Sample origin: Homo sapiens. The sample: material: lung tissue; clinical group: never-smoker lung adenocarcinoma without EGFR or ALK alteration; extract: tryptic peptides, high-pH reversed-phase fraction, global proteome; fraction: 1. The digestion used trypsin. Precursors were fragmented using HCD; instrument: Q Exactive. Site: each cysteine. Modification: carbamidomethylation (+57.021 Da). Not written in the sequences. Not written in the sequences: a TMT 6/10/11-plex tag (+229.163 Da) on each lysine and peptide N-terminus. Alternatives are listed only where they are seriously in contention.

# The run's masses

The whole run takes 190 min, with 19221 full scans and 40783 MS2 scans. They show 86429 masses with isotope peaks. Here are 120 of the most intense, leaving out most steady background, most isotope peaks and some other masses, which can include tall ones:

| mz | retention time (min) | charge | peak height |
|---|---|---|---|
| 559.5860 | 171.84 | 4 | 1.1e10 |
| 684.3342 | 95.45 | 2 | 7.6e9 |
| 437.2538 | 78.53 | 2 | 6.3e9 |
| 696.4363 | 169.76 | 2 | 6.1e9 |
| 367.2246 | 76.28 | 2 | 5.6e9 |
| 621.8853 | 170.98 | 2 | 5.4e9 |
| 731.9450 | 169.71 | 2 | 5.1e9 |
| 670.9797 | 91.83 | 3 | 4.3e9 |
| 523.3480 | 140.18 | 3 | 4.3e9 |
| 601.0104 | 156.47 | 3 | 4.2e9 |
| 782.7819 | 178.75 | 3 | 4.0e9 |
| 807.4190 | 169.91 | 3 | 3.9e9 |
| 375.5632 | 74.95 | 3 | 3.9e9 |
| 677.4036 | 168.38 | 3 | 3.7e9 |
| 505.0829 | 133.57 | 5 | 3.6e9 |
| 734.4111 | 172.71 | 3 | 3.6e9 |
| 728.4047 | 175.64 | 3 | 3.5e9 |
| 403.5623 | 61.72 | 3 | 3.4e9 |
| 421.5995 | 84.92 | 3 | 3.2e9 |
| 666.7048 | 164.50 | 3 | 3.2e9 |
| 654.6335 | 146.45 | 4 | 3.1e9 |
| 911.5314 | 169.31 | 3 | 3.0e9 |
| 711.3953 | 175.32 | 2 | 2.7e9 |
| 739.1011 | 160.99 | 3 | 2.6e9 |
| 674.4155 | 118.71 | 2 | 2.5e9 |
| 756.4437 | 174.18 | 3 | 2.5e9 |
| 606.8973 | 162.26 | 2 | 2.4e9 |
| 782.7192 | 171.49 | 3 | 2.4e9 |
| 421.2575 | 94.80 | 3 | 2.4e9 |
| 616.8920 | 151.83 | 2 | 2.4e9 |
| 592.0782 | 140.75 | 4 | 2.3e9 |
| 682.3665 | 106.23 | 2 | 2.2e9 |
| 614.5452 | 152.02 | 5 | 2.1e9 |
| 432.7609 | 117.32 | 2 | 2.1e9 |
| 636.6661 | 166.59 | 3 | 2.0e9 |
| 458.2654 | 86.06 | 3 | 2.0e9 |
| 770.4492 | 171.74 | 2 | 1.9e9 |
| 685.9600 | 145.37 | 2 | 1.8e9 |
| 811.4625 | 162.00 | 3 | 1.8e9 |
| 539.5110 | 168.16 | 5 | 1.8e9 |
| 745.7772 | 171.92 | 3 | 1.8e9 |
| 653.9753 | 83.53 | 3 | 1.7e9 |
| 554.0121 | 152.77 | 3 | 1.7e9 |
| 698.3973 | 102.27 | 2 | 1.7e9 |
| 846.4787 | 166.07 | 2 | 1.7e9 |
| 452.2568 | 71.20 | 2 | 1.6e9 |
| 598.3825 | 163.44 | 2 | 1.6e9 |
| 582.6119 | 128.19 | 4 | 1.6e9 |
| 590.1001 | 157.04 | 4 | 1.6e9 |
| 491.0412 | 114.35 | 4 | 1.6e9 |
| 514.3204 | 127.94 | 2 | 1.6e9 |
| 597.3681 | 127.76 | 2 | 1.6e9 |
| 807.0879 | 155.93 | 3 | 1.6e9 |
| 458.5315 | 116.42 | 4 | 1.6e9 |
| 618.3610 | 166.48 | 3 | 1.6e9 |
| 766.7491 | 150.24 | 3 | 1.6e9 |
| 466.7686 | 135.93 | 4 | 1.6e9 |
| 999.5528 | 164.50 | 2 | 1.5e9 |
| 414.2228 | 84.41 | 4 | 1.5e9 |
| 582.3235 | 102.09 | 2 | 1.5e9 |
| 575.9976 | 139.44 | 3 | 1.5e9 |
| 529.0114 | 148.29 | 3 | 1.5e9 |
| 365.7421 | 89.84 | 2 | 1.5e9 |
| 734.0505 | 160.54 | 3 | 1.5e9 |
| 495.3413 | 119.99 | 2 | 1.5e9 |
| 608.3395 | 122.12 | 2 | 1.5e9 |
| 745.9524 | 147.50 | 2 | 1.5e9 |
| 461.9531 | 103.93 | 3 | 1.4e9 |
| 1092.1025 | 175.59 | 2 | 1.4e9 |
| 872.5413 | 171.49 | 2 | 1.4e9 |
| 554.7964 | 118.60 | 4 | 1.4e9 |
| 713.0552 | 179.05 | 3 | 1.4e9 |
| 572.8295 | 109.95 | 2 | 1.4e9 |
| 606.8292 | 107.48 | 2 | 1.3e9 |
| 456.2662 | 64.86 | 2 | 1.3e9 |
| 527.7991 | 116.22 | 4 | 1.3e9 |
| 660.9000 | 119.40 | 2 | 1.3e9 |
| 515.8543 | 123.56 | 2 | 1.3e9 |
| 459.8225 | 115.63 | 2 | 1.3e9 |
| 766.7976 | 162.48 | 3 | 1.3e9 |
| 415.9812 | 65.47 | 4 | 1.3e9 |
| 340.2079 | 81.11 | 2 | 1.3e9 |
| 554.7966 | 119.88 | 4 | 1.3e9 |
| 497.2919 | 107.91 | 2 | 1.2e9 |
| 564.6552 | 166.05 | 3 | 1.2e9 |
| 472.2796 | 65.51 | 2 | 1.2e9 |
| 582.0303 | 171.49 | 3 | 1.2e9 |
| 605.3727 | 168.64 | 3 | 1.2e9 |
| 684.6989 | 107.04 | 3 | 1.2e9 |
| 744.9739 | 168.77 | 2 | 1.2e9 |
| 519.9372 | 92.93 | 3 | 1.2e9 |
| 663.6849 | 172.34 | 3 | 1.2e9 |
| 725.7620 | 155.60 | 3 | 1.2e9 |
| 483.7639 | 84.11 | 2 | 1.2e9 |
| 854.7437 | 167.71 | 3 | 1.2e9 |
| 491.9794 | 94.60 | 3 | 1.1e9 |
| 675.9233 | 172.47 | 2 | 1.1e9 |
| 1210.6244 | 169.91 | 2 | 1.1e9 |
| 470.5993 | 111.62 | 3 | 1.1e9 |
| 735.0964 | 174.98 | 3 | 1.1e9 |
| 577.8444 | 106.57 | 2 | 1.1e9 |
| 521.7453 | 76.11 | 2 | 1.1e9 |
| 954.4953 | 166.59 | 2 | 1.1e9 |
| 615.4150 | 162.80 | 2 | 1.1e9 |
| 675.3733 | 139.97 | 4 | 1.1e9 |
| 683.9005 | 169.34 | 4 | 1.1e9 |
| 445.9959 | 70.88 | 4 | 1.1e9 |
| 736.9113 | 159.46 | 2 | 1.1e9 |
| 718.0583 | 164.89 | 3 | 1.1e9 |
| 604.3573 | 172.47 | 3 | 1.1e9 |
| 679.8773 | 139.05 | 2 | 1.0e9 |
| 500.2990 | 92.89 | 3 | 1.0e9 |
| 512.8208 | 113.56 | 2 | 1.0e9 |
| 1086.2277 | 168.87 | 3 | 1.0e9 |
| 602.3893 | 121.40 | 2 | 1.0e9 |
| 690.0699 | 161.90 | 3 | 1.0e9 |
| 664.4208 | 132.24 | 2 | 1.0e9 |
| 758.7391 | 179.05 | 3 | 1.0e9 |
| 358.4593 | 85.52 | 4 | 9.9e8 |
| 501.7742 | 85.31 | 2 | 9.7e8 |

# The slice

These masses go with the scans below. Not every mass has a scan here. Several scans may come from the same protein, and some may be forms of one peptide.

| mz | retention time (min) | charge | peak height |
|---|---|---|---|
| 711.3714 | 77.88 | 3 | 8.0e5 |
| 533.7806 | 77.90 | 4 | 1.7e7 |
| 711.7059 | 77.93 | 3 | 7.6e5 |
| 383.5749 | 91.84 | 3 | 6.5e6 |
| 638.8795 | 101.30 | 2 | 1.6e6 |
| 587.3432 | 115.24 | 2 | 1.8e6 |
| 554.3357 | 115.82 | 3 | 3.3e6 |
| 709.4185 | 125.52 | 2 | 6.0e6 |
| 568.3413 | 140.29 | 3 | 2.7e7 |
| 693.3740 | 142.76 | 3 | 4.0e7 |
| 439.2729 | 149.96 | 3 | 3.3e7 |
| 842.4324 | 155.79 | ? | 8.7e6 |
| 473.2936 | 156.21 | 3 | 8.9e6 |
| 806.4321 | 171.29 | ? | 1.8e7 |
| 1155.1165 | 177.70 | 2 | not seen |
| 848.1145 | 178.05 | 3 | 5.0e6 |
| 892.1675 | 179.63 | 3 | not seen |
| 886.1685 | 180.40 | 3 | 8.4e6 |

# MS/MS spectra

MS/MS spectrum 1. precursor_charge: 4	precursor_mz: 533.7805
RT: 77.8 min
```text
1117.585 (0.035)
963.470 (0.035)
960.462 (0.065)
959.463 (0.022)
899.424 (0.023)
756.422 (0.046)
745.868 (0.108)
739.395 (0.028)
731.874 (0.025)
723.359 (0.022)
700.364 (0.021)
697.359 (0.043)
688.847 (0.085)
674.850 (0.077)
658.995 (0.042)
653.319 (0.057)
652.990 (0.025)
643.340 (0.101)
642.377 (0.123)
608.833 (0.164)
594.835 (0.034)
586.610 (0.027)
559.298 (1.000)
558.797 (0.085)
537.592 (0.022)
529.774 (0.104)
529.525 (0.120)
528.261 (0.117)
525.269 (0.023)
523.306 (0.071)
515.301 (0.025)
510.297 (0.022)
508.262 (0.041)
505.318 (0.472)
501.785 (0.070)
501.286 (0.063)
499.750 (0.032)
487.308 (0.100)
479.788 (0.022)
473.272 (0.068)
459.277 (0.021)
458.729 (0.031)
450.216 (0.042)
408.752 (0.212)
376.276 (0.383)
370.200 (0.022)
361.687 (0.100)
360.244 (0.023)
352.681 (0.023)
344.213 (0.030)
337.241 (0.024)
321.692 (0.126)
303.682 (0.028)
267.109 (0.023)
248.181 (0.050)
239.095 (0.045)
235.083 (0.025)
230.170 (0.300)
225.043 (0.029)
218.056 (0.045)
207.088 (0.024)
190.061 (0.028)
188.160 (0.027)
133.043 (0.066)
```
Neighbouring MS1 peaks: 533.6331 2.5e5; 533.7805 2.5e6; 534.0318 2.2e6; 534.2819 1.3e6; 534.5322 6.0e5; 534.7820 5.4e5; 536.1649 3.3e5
Possible identities:
* NKDEGDVCNHEK	high
Source protein: Calcium uptake protein 1, mitochondrial (MICU1, Q9BPX6)
Marked peaks: 133.04 -> imm C(cam), 230.17 -> whole tag, 267.11 -> internal HE, 321.69 -> y(3)++, 344.21 -> b(1)+, 370.20 -> y(4)-NH3++, 376.28 -> y(1)+, 408.75 -> b(3)++, 450.22 -> y(5)-NH3++, 458.73 -> y(5)++, 473.27 -> b(4)++, 487.31 -> y(2)-H2O+, 499.75 -> y(6)-NH3++, 501.79 -> b(5)++, 505.32 -> y(2)+, 508.26 -> y(6)++, 529.53 -> parent-NH3++++, 529.77 -> parent-NH3++++ isotope, 559.30 -> b(6)++, 608.83 -> b(7)++, 642.38 -> y(3)+, 688.85 -> b(8)++, 739.40 -> y(4)-NH3+, 745.87 -> b(9)++, 756.42 -> y(4)+, 899.42 -> y(5)-NH3+, 1117.59 -> b(6)+

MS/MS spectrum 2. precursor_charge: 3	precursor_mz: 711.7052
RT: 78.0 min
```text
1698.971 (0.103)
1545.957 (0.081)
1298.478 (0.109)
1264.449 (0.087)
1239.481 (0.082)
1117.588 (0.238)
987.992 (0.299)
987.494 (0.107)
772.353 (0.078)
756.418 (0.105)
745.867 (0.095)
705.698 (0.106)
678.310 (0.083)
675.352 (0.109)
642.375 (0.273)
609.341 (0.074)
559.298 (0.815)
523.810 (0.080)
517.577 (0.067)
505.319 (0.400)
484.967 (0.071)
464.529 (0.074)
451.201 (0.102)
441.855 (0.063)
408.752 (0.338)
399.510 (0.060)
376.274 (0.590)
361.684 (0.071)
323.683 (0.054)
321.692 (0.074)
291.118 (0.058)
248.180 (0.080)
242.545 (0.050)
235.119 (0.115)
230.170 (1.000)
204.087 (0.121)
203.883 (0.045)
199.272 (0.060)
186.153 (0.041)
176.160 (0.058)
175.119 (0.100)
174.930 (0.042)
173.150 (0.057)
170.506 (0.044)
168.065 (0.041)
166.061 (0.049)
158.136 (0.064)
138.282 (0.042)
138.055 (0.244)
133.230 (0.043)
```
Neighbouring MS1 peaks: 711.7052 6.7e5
Possible identities:
* NKDEGDVCNHEK as its M+1 isotope	high
Source protein: Calcium uptake protein 1, mitochondrial (MICU1, Q9BPX6)
Marked peaks: 230.17 -> whole tag, 321.69 -> y(3)++, 376.27 -> y(1)+, 408.75 -> b(3)++, 505.32 -> y(2)+, 559.30 -> b(6)++, 642.38 -> y(3)+, 705.70 -> parent-NH3+++, 745.87 -> b(9)++, 756.42 -> y(4)+, 1117.59 -> b(6)+

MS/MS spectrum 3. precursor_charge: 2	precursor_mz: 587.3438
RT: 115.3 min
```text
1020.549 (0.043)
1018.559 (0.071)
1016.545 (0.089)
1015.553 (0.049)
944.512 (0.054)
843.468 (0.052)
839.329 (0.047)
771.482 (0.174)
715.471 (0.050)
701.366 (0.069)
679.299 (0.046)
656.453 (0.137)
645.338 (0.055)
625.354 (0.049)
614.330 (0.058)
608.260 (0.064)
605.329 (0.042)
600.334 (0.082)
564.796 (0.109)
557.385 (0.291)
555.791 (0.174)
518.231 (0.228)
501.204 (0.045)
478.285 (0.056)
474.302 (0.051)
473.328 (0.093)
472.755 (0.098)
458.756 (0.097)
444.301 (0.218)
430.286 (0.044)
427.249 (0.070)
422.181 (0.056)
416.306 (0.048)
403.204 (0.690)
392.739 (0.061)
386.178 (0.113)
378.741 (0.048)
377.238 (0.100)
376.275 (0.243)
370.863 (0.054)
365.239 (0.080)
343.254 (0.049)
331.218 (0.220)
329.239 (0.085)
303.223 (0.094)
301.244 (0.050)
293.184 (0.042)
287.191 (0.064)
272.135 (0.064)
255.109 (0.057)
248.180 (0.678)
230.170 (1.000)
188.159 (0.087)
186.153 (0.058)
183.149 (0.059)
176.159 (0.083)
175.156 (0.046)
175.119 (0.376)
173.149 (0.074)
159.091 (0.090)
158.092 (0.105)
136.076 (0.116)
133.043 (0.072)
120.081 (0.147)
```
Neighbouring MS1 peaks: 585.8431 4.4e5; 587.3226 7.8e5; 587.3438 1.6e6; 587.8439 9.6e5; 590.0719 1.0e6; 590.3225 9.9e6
Possible identities:
* TLLVN(+0.98)NNR	high
Source protein: U2 small nuclear ribonucleoprotein A' (SNRPA1, P09661)
Marked peaks: 158.09 -> y(1)-NH3+, 175.12 -> y(1)+, 230.17 -> whole tag, 272.14 -> y(2)-NH3+, 303.22 -> a(1)+, 331.22 -> b(1)+, 386.18 -> y(3)-NH3+, 403.20 -> y(3)+, 416.31 -> a(2)+, 444.30 -> b(2)+, 501.20 -> y(4)-NH3+, 518.23 -> y(4)+, 557.39 -> b(3)+, 656.45 -> b(4)+, 771.48 -> b(5)+, 843.47 -> y(7)+

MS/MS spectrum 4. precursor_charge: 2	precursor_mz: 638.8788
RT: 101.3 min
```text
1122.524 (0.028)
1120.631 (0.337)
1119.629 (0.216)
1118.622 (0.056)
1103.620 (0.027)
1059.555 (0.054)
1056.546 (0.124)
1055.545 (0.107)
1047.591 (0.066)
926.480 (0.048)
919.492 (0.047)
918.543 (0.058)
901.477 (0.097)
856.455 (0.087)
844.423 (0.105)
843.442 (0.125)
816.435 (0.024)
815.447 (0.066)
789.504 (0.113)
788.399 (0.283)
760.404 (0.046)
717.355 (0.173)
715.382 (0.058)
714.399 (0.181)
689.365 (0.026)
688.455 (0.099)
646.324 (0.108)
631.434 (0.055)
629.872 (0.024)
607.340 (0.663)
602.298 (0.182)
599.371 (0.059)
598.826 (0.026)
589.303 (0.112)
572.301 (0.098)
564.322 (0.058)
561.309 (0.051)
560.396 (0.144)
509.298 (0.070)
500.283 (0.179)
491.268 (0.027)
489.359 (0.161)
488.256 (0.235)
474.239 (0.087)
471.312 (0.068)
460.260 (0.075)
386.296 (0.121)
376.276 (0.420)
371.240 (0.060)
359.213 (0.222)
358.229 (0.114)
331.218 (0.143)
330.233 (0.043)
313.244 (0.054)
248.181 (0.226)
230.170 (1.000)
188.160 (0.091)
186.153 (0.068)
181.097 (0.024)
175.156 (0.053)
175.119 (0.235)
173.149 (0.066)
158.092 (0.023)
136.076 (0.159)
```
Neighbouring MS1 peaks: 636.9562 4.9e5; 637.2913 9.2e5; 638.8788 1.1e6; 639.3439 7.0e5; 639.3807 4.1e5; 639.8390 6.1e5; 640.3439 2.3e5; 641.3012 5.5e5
Possible identities:
* EETGAALK	high
Source protein: Collagen alpha-1(XVIII) chain (COL18A1, P39060)
Marked peaks: 230.17 -> whole tag, 331.22 -> a(1)+, 359.21 -> b(1)+, 376.28 -> y(1)+, 460.26 -> a(2)+, 488.26 -> b(2)+, 489.36 -> y(2)+, 560.40 -> y(3)+, 561.31 -> a(3)+, 589.30 -> b(3)+, 629.87 -> parent-H2O++, 631.43 -> y(4)+, 646.32 -> b(4)+, 688.46 -> y(5)+, 689.37 -> a(5)+, 717.36 -> b(5)+, 760.40 -> a(6)+, 788.40 -> b(6)+, 789.50 -> y(6)+, 901.48 -> b(7)+, 918.54 -> y(7)+

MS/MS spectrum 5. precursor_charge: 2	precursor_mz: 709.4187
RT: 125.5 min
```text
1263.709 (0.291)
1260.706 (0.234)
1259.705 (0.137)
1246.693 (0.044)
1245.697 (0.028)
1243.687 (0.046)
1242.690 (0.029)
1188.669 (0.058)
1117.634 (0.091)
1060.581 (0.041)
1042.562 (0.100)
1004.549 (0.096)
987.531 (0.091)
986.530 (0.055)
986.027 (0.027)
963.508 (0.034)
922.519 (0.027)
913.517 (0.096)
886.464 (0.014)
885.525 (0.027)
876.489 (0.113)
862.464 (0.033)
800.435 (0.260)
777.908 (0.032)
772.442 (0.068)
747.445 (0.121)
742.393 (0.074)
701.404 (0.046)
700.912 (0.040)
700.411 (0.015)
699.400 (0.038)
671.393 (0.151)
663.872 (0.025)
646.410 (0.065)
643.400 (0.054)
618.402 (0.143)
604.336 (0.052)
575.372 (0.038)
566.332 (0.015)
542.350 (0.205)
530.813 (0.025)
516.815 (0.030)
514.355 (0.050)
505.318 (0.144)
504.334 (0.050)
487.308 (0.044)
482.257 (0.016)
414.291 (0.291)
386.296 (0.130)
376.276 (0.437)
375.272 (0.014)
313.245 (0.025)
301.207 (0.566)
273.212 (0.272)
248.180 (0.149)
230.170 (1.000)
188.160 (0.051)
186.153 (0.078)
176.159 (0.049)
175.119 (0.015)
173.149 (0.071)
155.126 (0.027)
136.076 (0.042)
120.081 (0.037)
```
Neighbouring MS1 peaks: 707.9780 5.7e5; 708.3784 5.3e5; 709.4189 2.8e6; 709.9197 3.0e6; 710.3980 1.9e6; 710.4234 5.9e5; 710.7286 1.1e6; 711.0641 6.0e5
Possible identities:
* ALQEEIEK	low
* ALQEIEEK	very low
The peaks leave doubt about the order of one residue pair.
Marked peaks for the leading candidate: 230.17 -> whole tag, 273.21 -> a(1)+, 301.21 -> b(1)+, 376.28 -> y(1)+, 386.30 -> a(2)+, 414.29 -> b(2)+, 487.31 -> y(2)-H2O+, 505.32 -> y(2)+, 514.36 -> a(3)+, 542.35 -> b(3)+, 618.40 -> y(3)+, 643.40 -> a(4)+, 671.39 -> b(4)+, 700.41 -> parent-H2O++, 700.91 -> parent-NH3++, 747.45 -> y(4)+, 772.44 -> a(5)+, 800.44 -> b(5)+, 876.49 -> y(5)+, 885.53 -> a(6)+, 913.52 -> b(6)+, 986.53 -> y(6)-H2O+, 1004.55 -> y(6)+, 1042.56 -> b(7)+, 1117.63 -> y(7)+

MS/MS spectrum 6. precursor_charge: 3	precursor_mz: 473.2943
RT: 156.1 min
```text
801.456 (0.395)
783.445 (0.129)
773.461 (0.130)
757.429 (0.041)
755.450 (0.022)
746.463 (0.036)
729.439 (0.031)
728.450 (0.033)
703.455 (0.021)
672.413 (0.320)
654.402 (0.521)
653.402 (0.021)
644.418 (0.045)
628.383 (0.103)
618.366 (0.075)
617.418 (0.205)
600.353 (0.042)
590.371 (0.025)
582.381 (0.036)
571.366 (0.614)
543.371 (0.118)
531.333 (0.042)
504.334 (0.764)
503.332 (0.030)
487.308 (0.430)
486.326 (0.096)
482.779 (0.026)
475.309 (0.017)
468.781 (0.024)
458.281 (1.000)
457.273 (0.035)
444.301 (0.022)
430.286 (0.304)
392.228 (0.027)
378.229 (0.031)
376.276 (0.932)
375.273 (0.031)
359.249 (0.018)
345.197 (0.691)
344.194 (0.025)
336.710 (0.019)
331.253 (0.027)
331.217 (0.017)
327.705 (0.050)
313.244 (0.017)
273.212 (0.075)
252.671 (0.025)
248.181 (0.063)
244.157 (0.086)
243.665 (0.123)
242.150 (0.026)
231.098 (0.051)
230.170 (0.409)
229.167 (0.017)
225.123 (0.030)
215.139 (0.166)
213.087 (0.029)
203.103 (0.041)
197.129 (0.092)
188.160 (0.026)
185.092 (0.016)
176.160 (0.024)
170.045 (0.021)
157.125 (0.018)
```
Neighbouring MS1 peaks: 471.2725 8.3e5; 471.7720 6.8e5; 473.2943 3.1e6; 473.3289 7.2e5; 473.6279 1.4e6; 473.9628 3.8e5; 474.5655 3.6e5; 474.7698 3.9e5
Possible identities:
* DLLTELQK	high
Source protein: Kinectin (KTN1, Q86UP2)
Marked peaks: 197.13 -> internal LT-H2O, 203.10 -> internal TE-CO, 213.09 -> internal TE-H2O, 215.14 -> internal LT, 230.17 -> whole tag, 231.10 -> internal TE, 242.15 -> internal LQ, 244.16 -> y(2)-NH3++, 252.67 -> y(2)++, 345.20 -> b(1)+, 359.25 -> y(1)-NH3+, 376.28 -> y(1)+, 430.29 -> a(2)+, 458.28 -> b(2)+, 486.33 -> y(2)-H2O+, 487.31 -> y(2)-NH3+, 504.33 -> y(2)+, 543.37 -> a(3)+, 571.37 -> b(3)+, 617.42 -> y(3)+, 644.42 -> a(4)+, 654.40 -> b(4)-H2O+, 672.41 -> b(4)+, 728.45 -> y(4)-H2O+, 729.44 -> y(4)-NH3+, 746.46 -> y(4)+, 773.46 -> a(5)+, 783.45 -> b(5)-H2O+, 801.46 -> b(5)+

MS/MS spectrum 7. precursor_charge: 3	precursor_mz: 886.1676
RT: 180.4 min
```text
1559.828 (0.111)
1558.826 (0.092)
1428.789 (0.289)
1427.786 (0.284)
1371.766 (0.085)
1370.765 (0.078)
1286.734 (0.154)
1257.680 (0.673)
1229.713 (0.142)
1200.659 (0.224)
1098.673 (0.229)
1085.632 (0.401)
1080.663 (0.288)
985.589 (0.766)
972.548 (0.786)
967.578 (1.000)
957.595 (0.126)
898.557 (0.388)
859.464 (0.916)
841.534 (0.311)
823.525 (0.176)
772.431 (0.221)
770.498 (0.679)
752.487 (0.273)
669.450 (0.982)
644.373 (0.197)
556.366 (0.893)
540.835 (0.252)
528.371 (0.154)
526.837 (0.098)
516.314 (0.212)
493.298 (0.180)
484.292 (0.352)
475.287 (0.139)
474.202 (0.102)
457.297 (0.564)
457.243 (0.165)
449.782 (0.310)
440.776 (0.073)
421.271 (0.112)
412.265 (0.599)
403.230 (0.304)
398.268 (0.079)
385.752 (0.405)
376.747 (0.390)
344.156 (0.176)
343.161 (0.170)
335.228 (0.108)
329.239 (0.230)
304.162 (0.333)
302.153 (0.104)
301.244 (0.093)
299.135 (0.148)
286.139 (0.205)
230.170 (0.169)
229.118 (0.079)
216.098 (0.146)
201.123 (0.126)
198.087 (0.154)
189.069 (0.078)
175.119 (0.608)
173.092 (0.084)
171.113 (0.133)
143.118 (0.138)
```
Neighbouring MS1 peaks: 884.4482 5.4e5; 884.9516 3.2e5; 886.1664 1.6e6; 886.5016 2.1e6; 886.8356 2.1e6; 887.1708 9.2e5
Possible identities:
* VQVLTAGSLMGLGDIISQQLVER	high
Source protein: Mitochondrial inner membrane protein Mpv17 (MPV17, P39210)
Marked peaks: 143.12 -> internal GL-CO, 171.11 -> internal GL, 173.09 -> internal TA, 175.12 -> y(1)+, 189.07 -> internal MG, 198.09 -> internal SQ-H2O, 201.12 -> internal SL, 216.10 -> internal SQ, 229.12 -> internal DI, 230.17 -> whole tag, 286.14 -> internal LGD, 301.24 -> a(1)+, 302.15 -> internal LMG, 304.16 -> y(2)+, 329.24 -> b(1)+, 343.16 -> internal GLGD, 344.16 -> internal SQQ, 403.23 -> y(3)+, 457.24 -> internal ISQQ, 457.30 -> b(2)+, 516.31 -> y(4)+, 528.37 -> a(3)+, 556.37 -> b(3)+, 644.37 -> y(5)+, 669.45 -> b(4)+, 752.49 -> b(5)-H2O+, 770.50 -> b(5)+, 772.43 -> y(6)+, 823.53 -> b(6)-H2O+, 841.53 -> b(6)+, 859.46 -> y(7)+, 898.56 -> b(7)+, 957.60 -> a(8)+, 967.58 -> b(8)-H2O+, 972.55 -> y(8)+, 985.59 -> b(8)+, 1080.66 -> b(9)-H2O+, 1085.63 -> y(9)+, 1098.67 -> b(9)+, 1200.66 -> y(10)+, 1229.71 -> b(10)+, 1257.68 -> y(11)+, 1286.73 -> b(11)+, 1370.77 -> y(12)+, 1371.77 -> y(12)+ isotope, 1427.79 -> y(13)+, 1428.79 -> y(13)+ isotope, 1558.83 -> y(14)+, 1559.83 -> y(14)+ isotope

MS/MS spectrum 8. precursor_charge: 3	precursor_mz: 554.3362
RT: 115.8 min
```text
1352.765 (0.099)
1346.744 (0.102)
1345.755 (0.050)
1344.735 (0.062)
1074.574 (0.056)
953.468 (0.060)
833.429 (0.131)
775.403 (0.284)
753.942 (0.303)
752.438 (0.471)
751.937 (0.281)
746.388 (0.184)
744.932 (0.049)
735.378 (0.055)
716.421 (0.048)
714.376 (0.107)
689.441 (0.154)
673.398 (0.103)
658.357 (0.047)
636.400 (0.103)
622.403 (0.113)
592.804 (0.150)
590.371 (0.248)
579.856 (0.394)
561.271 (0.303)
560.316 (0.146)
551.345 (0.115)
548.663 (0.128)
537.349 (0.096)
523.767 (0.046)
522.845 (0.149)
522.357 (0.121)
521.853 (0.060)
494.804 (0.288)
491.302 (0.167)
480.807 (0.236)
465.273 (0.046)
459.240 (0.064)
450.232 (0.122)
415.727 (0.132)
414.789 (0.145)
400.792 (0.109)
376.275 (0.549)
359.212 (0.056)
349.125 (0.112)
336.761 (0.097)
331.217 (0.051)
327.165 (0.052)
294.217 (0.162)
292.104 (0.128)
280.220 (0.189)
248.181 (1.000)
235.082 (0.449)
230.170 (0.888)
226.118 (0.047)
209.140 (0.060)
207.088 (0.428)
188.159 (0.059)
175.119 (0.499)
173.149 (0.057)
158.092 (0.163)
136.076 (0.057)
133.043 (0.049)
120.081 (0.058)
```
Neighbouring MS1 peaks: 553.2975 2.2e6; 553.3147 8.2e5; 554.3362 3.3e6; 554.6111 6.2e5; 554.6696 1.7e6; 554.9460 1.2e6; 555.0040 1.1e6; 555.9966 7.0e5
Possible identities:
* KLQCLGLQSR	high
Source protein: Proteasomal ATPase-associated factor 1 (PAAF1, Q9BRP4)
Marked peaks: 133.04 -> imm C(cam), 158.09 -> y(1)-NH3+, 175.12 -> y(1)+, 230.17 -> whole tag, 294.22 -> b(1)++, 414.79 -> b(3)++, 494.80 -> b(4)++, 548.66 -> parent-NH3+++, 551.35 -> b(5)++, 560.32 -> y(5)+, 579.86 -> b(6)++, 636.40 -> b(7)++, 673.40 -> y(6)+, 833.43 -> y(7)+, 1074.57 -> y(9)+

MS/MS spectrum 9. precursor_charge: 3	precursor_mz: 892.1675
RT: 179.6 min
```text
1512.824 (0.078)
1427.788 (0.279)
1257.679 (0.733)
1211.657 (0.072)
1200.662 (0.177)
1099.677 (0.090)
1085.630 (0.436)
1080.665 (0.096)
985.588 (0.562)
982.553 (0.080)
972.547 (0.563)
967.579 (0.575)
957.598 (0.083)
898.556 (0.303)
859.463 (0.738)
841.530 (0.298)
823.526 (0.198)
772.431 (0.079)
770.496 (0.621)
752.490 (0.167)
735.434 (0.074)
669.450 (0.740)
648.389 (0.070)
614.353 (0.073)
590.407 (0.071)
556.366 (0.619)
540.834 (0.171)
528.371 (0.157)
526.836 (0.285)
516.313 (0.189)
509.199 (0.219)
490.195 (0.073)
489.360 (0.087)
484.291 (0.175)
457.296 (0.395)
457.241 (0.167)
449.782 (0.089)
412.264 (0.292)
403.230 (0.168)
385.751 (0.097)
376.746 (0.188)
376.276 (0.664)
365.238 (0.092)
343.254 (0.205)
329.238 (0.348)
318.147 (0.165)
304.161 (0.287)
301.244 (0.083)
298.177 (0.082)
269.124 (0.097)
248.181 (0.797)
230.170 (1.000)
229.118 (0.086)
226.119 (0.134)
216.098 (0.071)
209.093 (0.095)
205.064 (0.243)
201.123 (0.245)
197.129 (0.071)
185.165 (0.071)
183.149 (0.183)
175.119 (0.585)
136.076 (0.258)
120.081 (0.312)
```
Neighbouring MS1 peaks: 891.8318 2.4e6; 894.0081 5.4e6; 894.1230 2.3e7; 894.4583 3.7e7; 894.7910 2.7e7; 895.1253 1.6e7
Possible identities:
* VQVLTAGSLM(+15.99)GLGDIISQQLVER as its M+2 isotope	high
Source protein: Mitochondrial inner membrane protein Mpv17 (MPV17, P39210)
Marked peaks: 175.12 -> y(1)+, 201.12 -> internal SL, 205.06 -> internal M(+15.99)G, 216.10 -> internal SQ, 229.12 -> internal DI, 230.17 -> whole tag, 301.24 -> a(1)+, 304.16 -> y(2)+, 318.15 -> internal LM(+15.99)G, 329.24 -> b(1)+, 403.23 -> y(3)+, 457.24 -> internal ISQQ, 457.30 -> b(2)+, 516.31 -> y(4)+, 528.37 -> a(3)+, 556.37 -> b(3)+, 669.45 -> b(4)+, 752.49 -> b(5)-H2O+, 770.50 -> b(5)+, 772.43 -> y(6)+, 823.53 -> b(6)-H2O+, 841.53 -> b(6)+, 859.46 -> y(7)+, 898.56 -> b(7)+, 957.60 -> a(8)+, 967.58 -> b(8)-H2O+, 972.55 -> y(8)+, 985.59 -> b(8)+, 1080.67 -> b(9)-H2O+, 1085.63 -> y(9)+, 1200.66 -> y(10)+, 1257.68 -> y(11)+, 1427.79 -> y(13)+

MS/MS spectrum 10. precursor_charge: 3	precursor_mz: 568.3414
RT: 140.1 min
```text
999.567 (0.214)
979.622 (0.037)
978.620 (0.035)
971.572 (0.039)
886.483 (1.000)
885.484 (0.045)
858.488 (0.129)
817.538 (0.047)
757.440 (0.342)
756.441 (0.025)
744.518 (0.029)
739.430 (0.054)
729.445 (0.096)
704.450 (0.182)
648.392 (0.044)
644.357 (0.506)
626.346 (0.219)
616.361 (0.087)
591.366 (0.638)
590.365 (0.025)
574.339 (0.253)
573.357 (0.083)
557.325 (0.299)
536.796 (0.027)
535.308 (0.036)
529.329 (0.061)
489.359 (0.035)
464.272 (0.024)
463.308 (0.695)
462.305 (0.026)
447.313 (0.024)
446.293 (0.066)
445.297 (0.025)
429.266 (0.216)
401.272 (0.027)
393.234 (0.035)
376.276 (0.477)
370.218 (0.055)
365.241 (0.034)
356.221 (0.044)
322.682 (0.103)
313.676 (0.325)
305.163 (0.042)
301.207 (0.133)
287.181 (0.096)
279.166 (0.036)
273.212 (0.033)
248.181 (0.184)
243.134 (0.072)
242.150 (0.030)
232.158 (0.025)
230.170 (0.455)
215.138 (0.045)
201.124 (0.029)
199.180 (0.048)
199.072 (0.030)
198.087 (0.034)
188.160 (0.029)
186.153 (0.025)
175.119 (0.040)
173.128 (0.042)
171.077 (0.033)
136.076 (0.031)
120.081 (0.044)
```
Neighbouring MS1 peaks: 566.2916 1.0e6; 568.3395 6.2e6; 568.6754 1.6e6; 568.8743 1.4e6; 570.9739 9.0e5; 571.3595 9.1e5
Possible identities:
* AQQSLELIQSK	high
Source protein: Kinectin (KTN1, Q86UP2)
Marked peaks: 173.13 -> internal SL-CO, 201.12 -> internal SL, 215.14 -> internal LE-CO, 230.17 -> whole tag, 232.16 -> y(2)++, 242.15 -> internal IQ, 243.13 -> internal LE, 273.21 -> a(1)+, 287.18 -> y(3)-H2O++, 301.21 -> b(1)+, 356.22 -> internal LEL, 376.28 -> y(1)+, 401.27 -> a(2)+, 429.27 -> b(2)+, 445.30 -> y(2)-H2O+, 463.31 -> y(2)+, 529.33 -> a(3)+, 557.33 -> b(3)+, 573.36 -> y(3)-H2O+, 574.34 -> y(3)-NH3+, 591.37 -> y(3)+, 616.36 -> a(4)+, 626.35 -> b(4)-H2O+, 644.36 -> b(4)+, 704.45 -> y(4)+, 729.45 -> a(5)+, 739.43 -> b(5)-H2O+, 757.44 -> b(5)+, 817.54 -> y(5)+, 858.49 -> a(6)+, 886.48 -> b(6)+, 971.57 -> a(7)+, 999.57 -> b(7)+

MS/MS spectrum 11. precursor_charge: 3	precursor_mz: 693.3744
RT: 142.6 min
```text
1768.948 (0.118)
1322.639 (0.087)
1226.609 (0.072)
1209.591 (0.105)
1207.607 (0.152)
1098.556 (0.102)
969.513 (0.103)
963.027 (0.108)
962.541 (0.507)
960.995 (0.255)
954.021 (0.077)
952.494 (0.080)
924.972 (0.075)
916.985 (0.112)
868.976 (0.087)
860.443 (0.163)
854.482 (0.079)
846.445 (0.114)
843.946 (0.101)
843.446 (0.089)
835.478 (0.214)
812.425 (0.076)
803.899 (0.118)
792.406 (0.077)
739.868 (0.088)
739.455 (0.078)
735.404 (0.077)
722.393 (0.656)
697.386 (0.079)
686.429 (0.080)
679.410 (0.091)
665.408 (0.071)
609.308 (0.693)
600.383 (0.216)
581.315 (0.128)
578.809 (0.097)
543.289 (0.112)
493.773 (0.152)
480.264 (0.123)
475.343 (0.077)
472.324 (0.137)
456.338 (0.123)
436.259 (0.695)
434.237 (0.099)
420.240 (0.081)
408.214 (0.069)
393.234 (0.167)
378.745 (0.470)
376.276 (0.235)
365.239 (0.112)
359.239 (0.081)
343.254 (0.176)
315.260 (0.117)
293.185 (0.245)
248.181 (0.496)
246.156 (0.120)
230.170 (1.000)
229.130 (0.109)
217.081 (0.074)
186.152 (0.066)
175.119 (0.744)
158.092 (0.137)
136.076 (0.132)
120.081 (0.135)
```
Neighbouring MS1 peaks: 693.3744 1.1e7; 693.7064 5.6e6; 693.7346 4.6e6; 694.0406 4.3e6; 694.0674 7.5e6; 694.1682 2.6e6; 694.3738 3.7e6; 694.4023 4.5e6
Possible identities:
* YSELLQEDDRQLIAR	high
Source protein: Probable ATP-dependent RNA helicase DDX60 (DDX60, Q8IY21)
Marked peaks: 136.08 -> imm Y, 158.09 -> y(1)-NH3+, 175.12 -> y(1)+, 217.08 -> internal SE, 229.13 -> y(2)-NH3+, 230.17 -> whole tag, 246.16 -> y(2)+, 359.24 -> y(3)+, 365.24 -> a(1)+, 378.75 -> y(6)++, 393.23 -> b(1)+, 436.26 -> y(7)++, 472.32 -> y(4)+, 480.26 -> b(2)+, 493.77 -> y(8)++, 581.32 -> a(3)+, 600.38 -> y(5)+, 609.31 -> b(3)+, 722.39 -> b(4)+, 735.40 -> y(12)++, 739.46 -> y(6)-NH3+, 739.87 -> b(10)++, 803.90 -> b(11)++, 835.48 -> b(5)+, 843.45 -> y(14)++, 843.95 -> y(14)++ isotope, 854.48 -> y(7)-NH3+, 860.44 -> b(12)++, 916.99 -> b(13)++, 952.49 -> b(14)++, 969.51 -> y(8)-NH3+, 1098.56 -> y(9)-NH3+, 1207.61 -> b(8)+, 1226.61 -> y(10)-NH3+, 1322.64 -> b(9)+

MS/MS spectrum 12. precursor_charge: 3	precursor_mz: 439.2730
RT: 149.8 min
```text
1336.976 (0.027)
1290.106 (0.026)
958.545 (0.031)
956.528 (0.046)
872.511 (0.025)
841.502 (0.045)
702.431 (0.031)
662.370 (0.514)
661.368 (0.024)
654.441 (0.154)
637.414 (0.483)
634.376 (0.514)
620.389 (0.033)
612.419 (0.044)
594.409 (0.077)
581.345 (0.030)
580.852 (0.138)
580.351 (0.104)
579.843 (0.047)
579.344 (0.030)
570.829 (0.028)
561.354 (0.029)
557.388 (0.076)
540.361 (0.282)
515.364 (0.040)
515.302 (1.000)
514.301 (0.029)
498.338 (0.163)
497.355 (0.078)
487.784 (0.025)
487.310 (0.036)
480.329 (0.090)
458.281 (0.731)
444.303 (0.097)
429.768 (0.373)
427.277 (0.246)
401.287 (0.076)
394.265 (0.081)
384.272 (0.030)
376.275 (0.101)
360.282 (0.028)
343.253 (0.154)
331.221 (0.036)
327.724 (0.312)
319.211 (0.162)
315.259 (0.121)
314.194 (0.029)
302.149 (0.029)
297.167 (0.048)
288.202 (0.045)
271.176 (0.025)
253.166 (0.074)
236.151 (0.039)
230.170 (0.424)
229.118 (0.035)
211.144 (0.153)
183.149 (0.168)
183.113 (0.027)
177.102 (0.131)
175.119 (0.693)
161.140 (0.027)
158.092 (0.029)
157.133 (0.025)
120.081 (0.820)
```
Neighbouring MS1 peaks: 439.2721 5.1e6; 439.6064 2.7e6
Possible identities:
* LDGFPLLRR	high
Source protein: U2 small nuclear ribonucleoprotein A' (SNRPA1, P09661)
Marked peaks: 120.08 -> imm F, 158.09 -> y(1)-NH3+, 175.12 -> y(1)+, 183.15 -> internal PL-CO, 211.14 -> internal PL, 230.17 -> whole tag, 302.15 -> internal GFP, 314.19 -> y(2)-NH3+, 315.26 -> a(1)+, 319.21 -> y(5)-NH3++, 327.72 -> y(5)++, 331.22 -> y(2)+, 343.25 -> b(1)+, 427.28 -> y(3)-NH3+, 429.77 -> y(7)++, 444.30 -> y(3)+, 458.28 -> b(2)+, 480.33 -> internal PLLR, 487.31 -> a(3)+, 515.30 -> b(3)+, 540.36 -> y(4)-NH3+, 557.39 -> y(4)+, 634.38 -> a(4)+, 637.41 -> y(5)-NH3+, 654.44 -> y(5)+, 662.37 -> b(4)+, 841.50 -> y(7)-NH3+, 872.51 -> b(6)+, 956.53 -> y(8)-NH3+

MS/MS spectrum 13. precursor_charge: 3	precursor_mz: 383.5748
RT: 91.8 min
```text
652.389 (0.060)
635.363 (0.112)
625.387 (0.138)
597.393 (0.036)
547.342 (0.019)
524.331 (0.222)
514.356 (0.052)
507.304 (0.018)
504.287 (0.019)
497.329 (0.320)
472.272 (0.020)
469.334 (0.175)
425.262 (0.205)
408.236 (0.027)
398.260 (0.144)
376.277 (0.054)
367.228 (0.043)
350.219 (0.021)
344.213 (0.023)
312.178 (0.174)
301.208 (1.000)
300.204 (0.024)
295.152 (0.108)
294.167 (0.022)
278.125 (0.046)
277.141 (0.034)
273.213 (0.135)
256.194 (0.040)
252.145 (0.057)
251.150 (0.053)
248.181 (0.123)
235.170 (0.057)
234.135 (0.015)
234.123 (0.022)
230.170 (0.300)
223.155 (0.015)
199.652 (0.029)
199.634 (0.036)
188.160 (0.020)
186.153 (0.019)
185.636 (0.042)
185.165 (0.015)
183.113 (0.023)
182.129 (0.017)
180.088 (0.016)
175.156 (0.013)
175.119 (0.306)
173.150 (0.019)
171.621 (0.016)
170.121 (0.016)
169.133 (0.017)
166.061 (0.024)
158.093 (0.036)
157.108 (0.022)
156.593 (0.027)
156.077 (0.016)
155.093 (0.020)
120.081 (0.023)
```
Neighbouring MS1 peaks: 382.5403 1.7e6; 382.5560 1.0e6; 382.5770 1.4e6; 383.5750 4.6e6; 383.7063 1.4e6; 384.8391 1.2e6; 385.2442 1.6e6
Possible identities:
* APVQVIHR	high
Source protein: Proteasomal ATPase-associated factor 1 (PAAF1, Q9BRP4)
Marked peaks: 156.59 -> y(2)++, 157.11 -> y(1)-H2O+, 158.09 -> y(1)-NH3+, 175.12 -> y(1)+, 223.16 -> internal IH-CO, 230.17 -> whole tag, 251.15 -> internal IH, 273.21 -> a(1)+, 294.17 -> y(2)-H2O+, 295.15 -> y(2)-NH3+, 301.21 -> b(1)+, 312.18 -> y(2)+, 350.22 -> internal VIH, 398.26 -> b(2)+, 408.24 -> y(3)-NH3+, 425.26 -> y(3)+, 469.33 -> a(3)+, 497.33 -> b(3)+, 507.30 -> y(4)-NH3+, 524.33 -> y(4)+, 597.39 -> a(4)+, 625.39 -> b(4)+, 635.36 -> y(5)-NH3+, 652.39 -> y(5)+

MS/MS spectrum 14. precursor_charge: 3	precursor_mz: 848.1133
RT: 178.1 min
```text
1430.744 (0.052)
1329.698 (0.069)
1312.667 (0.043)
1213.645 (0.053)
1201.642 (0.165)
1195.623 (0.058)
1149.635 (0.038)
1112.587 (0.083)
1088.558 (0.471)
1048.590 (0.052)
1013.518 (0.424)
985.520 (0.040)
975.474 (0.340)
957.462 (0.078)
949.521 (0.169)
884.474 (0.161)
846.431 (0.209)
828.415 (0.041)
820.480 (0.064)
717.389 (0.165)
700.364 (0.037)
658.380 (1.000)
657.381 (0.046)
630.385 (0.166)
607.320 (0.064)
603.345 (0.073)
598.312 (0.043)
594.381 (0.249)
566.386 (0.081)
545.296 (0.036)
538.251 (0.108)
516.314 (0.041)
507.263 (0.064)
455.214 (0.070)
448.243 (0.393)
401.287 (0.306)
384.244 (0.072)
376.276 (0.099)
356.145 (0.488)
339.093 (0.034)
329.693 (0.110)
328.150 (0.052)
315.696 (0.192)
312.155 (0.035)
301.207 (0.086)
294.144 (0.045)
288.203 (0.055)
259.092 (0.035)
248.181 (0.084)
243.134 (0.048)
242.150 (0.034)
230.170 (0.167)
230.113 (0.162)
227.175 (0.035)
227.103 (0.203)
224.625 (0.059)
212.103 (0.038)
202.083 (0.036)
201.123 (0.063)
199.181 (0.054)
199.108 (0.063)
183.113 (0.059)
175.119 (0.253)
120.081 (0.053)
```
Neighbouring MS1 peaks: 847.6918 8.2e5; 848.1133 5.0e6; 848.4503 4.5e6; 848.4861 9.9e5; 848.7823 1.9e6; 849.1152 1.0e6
Possible identities:
* AM(+15.99)PLPEEVTQILEENSDLIR	high
Source protein: Elongation factor-like GTPase 1 (EFL1, Q7Z2Z2)
Marked peaks: 175.12 -> y(1)+, 183.11 -> internal VT-H2O, 199.11 -> internal PE-CO, 199.18 -> internal IL-CO, 201.12 -> internal VT, 202.08 -> internal NS, 212.10 -> internal TQ-H2O, 227.10 -> internal PE, 227.18 -> internal IL, 230.11 -> internal TQ, 230.17 -> whole tag, 242.15 -> internal QI, 243.13 -> internal LE, 259.09 -> internal EE, 288.20 -> y(2)+, 301.21 -> b(1)+, 356.15 -> internal PEE, 384.24 -> b(2)-CH4SO+, 401.29 -> y(3)+, 448.24 -> b(2)+, 455.21 -> internal PEEV, 516.31 -> y(4)+, 545.30 -> b(3)+, 594.38 -> b(4)-CH4SO+, 603.35 -> y(5)+, 630.39 -> a(4)+, 658.38 -> b(4)+, 700.36 -> y(6)-NH3+, 717.39 -> y(6)+, 820.48 -> b(6)-CH4SO+, 828.42 -> y(7)-H2O+, 846.43 -> y(7)+, 884.47 -> b(6)+, 949.52 -> b(7)-CH4SO+, 957.46 -> y(8)-H2O+, 975.47 -> y(8)+, 985.52 -> a(7)+, 1013.52 -> b(7)+, 1048.59 -> b(8)-CH4SO+, 1088.56 -> y(9)+, 1112.59 -> b(8)+, 1149.64 -> b(9)-CH4SO+, 1195.62 -> b(9)-H2O+, 1201.64 -> y(10)+, 1312.67 -> y(11)-NH3+, 1329.70 -> y(11)+, 1430.74 -> y(12)+

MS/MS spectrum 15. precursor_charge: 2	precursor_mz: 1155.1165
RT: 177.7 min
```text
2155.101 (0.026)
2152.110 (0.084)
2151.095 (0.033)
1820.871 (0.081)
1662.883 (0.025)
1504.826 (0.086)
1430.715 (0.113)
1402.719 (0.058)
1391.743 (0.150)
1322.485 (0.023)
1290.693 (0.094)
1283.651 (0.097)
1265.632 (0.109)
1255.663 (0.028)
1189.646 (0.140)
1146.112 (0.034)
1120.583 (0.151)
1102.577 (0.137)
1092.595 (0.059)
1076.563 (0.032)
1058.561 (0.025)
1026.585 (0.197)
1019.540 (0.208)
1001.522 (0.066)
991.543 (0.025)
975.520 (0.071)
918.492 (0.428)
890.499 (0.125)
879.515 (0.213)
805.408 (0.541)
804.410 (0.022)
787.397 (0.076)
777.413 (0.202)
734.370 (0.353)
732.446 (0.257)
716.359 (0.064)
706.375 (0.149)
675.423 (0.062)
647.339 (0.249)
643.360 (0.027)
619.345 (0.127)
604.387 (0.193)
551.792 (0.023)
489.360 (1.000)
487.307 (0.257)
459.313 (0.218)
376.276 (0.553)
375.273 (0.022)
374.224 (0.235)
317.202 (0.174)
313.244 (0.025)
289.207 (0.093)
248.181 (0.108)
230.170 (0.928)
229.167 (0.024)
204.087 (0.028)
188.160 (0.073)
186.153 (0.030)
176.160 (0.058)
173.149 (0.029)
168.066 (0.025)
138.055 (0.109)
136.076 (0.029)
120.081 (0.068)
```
Possible identities:
* SGLCSALTTYFFGADLK	high
Source protein: Calcium uptake protein 1, mitochondrial (MICU1, Q9BPX6)
Marked peaks: 120.08 -> imm F, 136.08 -> imm Y, 230.17 -> whole tag, 289.21 -> a(1)+, 317.20 -> b(1)+, 374.22 -> b(2)+, 376.28 -> y(1)+, 459.31 -> a(3)+, 487.31 -> b(3)+, 489.36 -> y(2)+, 604.39 -> y(3)+, 619.35 -> a(4)+, 647.34 -> b(4)+, 675.42 -> y(4)+, 706.38 -> a(5)+, 716.36 -> b(5)-H2O+, 732.45 -> y(5)+, 734.37 -> b(5)+, 777.41 -> a(6)+, 787.40 -> b(6)-H2O+, 805.41 -> b(6)+, 879.52 -> y(6)+, 890.50 -> a(7)+, 918.49 -> b(7)+, 991.54 -> a(8)+, 1001.52 -> b(8)-H2O+, 1019.54 -> b(8)+, 1026.59 -> y(7)+, 1092.60 -> a(9)+, 1102.58 -> b(9)-H2O+, 1120.58 -> b(9)+, 1146.11 -> parent-H2O++, 1189.65 -> y(8)+, 1255.66 -> a(10)+, 1265.63 -> b(10)-H2O+, 1283.65 -> b(10)+, 1290.69 -> y(9)+, 1391.74 -> y(10)+, 1402.72 -> a(11)+, 1430.72 -> b(11)+, 1504.83 -> y(11)+, 1662.88 -> y(13)+, 1820.87 -> b(15)+

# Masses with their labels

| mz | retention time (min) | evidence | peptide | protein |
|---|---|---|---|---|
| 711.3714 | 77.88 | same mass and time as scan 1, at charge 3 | NKDEGDVCNHEK | MICU1 |
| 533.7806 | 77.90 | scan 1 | NKDEGDVCNHEK | MICU1 |
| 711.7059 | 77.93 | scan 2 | NKDEGDVCNHEK as its M+1 isotope | MICU1 |
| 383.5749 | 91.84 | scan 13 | APVQVIHR | PAAF1 |
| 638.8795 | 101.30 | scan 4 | EETGAALK | COL18A1 |
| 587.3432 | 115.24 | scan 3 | TLLVN(+0.98)NNR | SNRPA1 |
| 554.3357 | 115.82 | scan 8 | KLQCLGLQSR | PAAF1 |
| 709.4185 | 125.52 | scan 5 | ALQEEIEK (only a guess) | - |
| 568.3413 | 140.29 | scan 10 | AQQSLELIQSK | KTN1 |
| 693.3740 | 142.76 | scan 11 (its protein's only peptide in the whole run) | YSELLQEDDRQLIAR | DDX60 (rests on one peptide) |
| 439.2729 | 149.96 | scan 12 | LDGFPLLRR | SNRPA1 |
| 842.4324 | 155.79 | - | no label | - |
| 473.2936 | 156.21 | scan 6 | DLLTELQK | KTN1 |
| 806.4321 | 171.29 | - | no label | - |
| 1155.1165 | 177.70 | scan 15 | SGLCSALTTYFFGADLK | MICU1 |
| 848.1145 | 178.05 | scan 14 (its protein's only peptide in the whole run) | AM(+15.99)PLPEEVTQILEENSDLIR | EFL1 (rests on one peptide) |
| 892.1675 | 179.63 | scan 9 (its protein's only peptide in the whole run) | VQVLTAGSLM(+15.99)GLGDIISQQLVER as its M+2 isotope | MPV17 (rests on one peptide) |
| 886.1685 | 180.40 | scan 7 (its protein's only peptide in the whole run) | VQVLTAGSLMGLGDIISQQLVER | MPV17 (rests on one peptide) |

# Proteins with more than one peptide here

- Scans 1, 2 and 15: 2 peptides of Calcium uptake protein 1, mitochondrial (MICU1, Q9BPX6). These scans cover residues 76-87 and 272-288 of its 476 residues.
- Scans 3 and 12: 2 peptides of U2 small nuclear ribonucleoprotein A' (SNRPA1, P09661). These scans cover residues 57-65 and 68-75 of its 255 residues.
- Scans 6 and 10: 2 peptides of Kinectin (KTN1, Q86UP2). These scans cover residues 1232-1239 and 1286-1296 of its 1357 residues.
- Scans 8 and 13: 2 peptides of Proteasomal ATPase-associated factor 1 (PAAF1, Q9BRP4). These scans cover residues 262-271 and 313-320 of its 392 residues.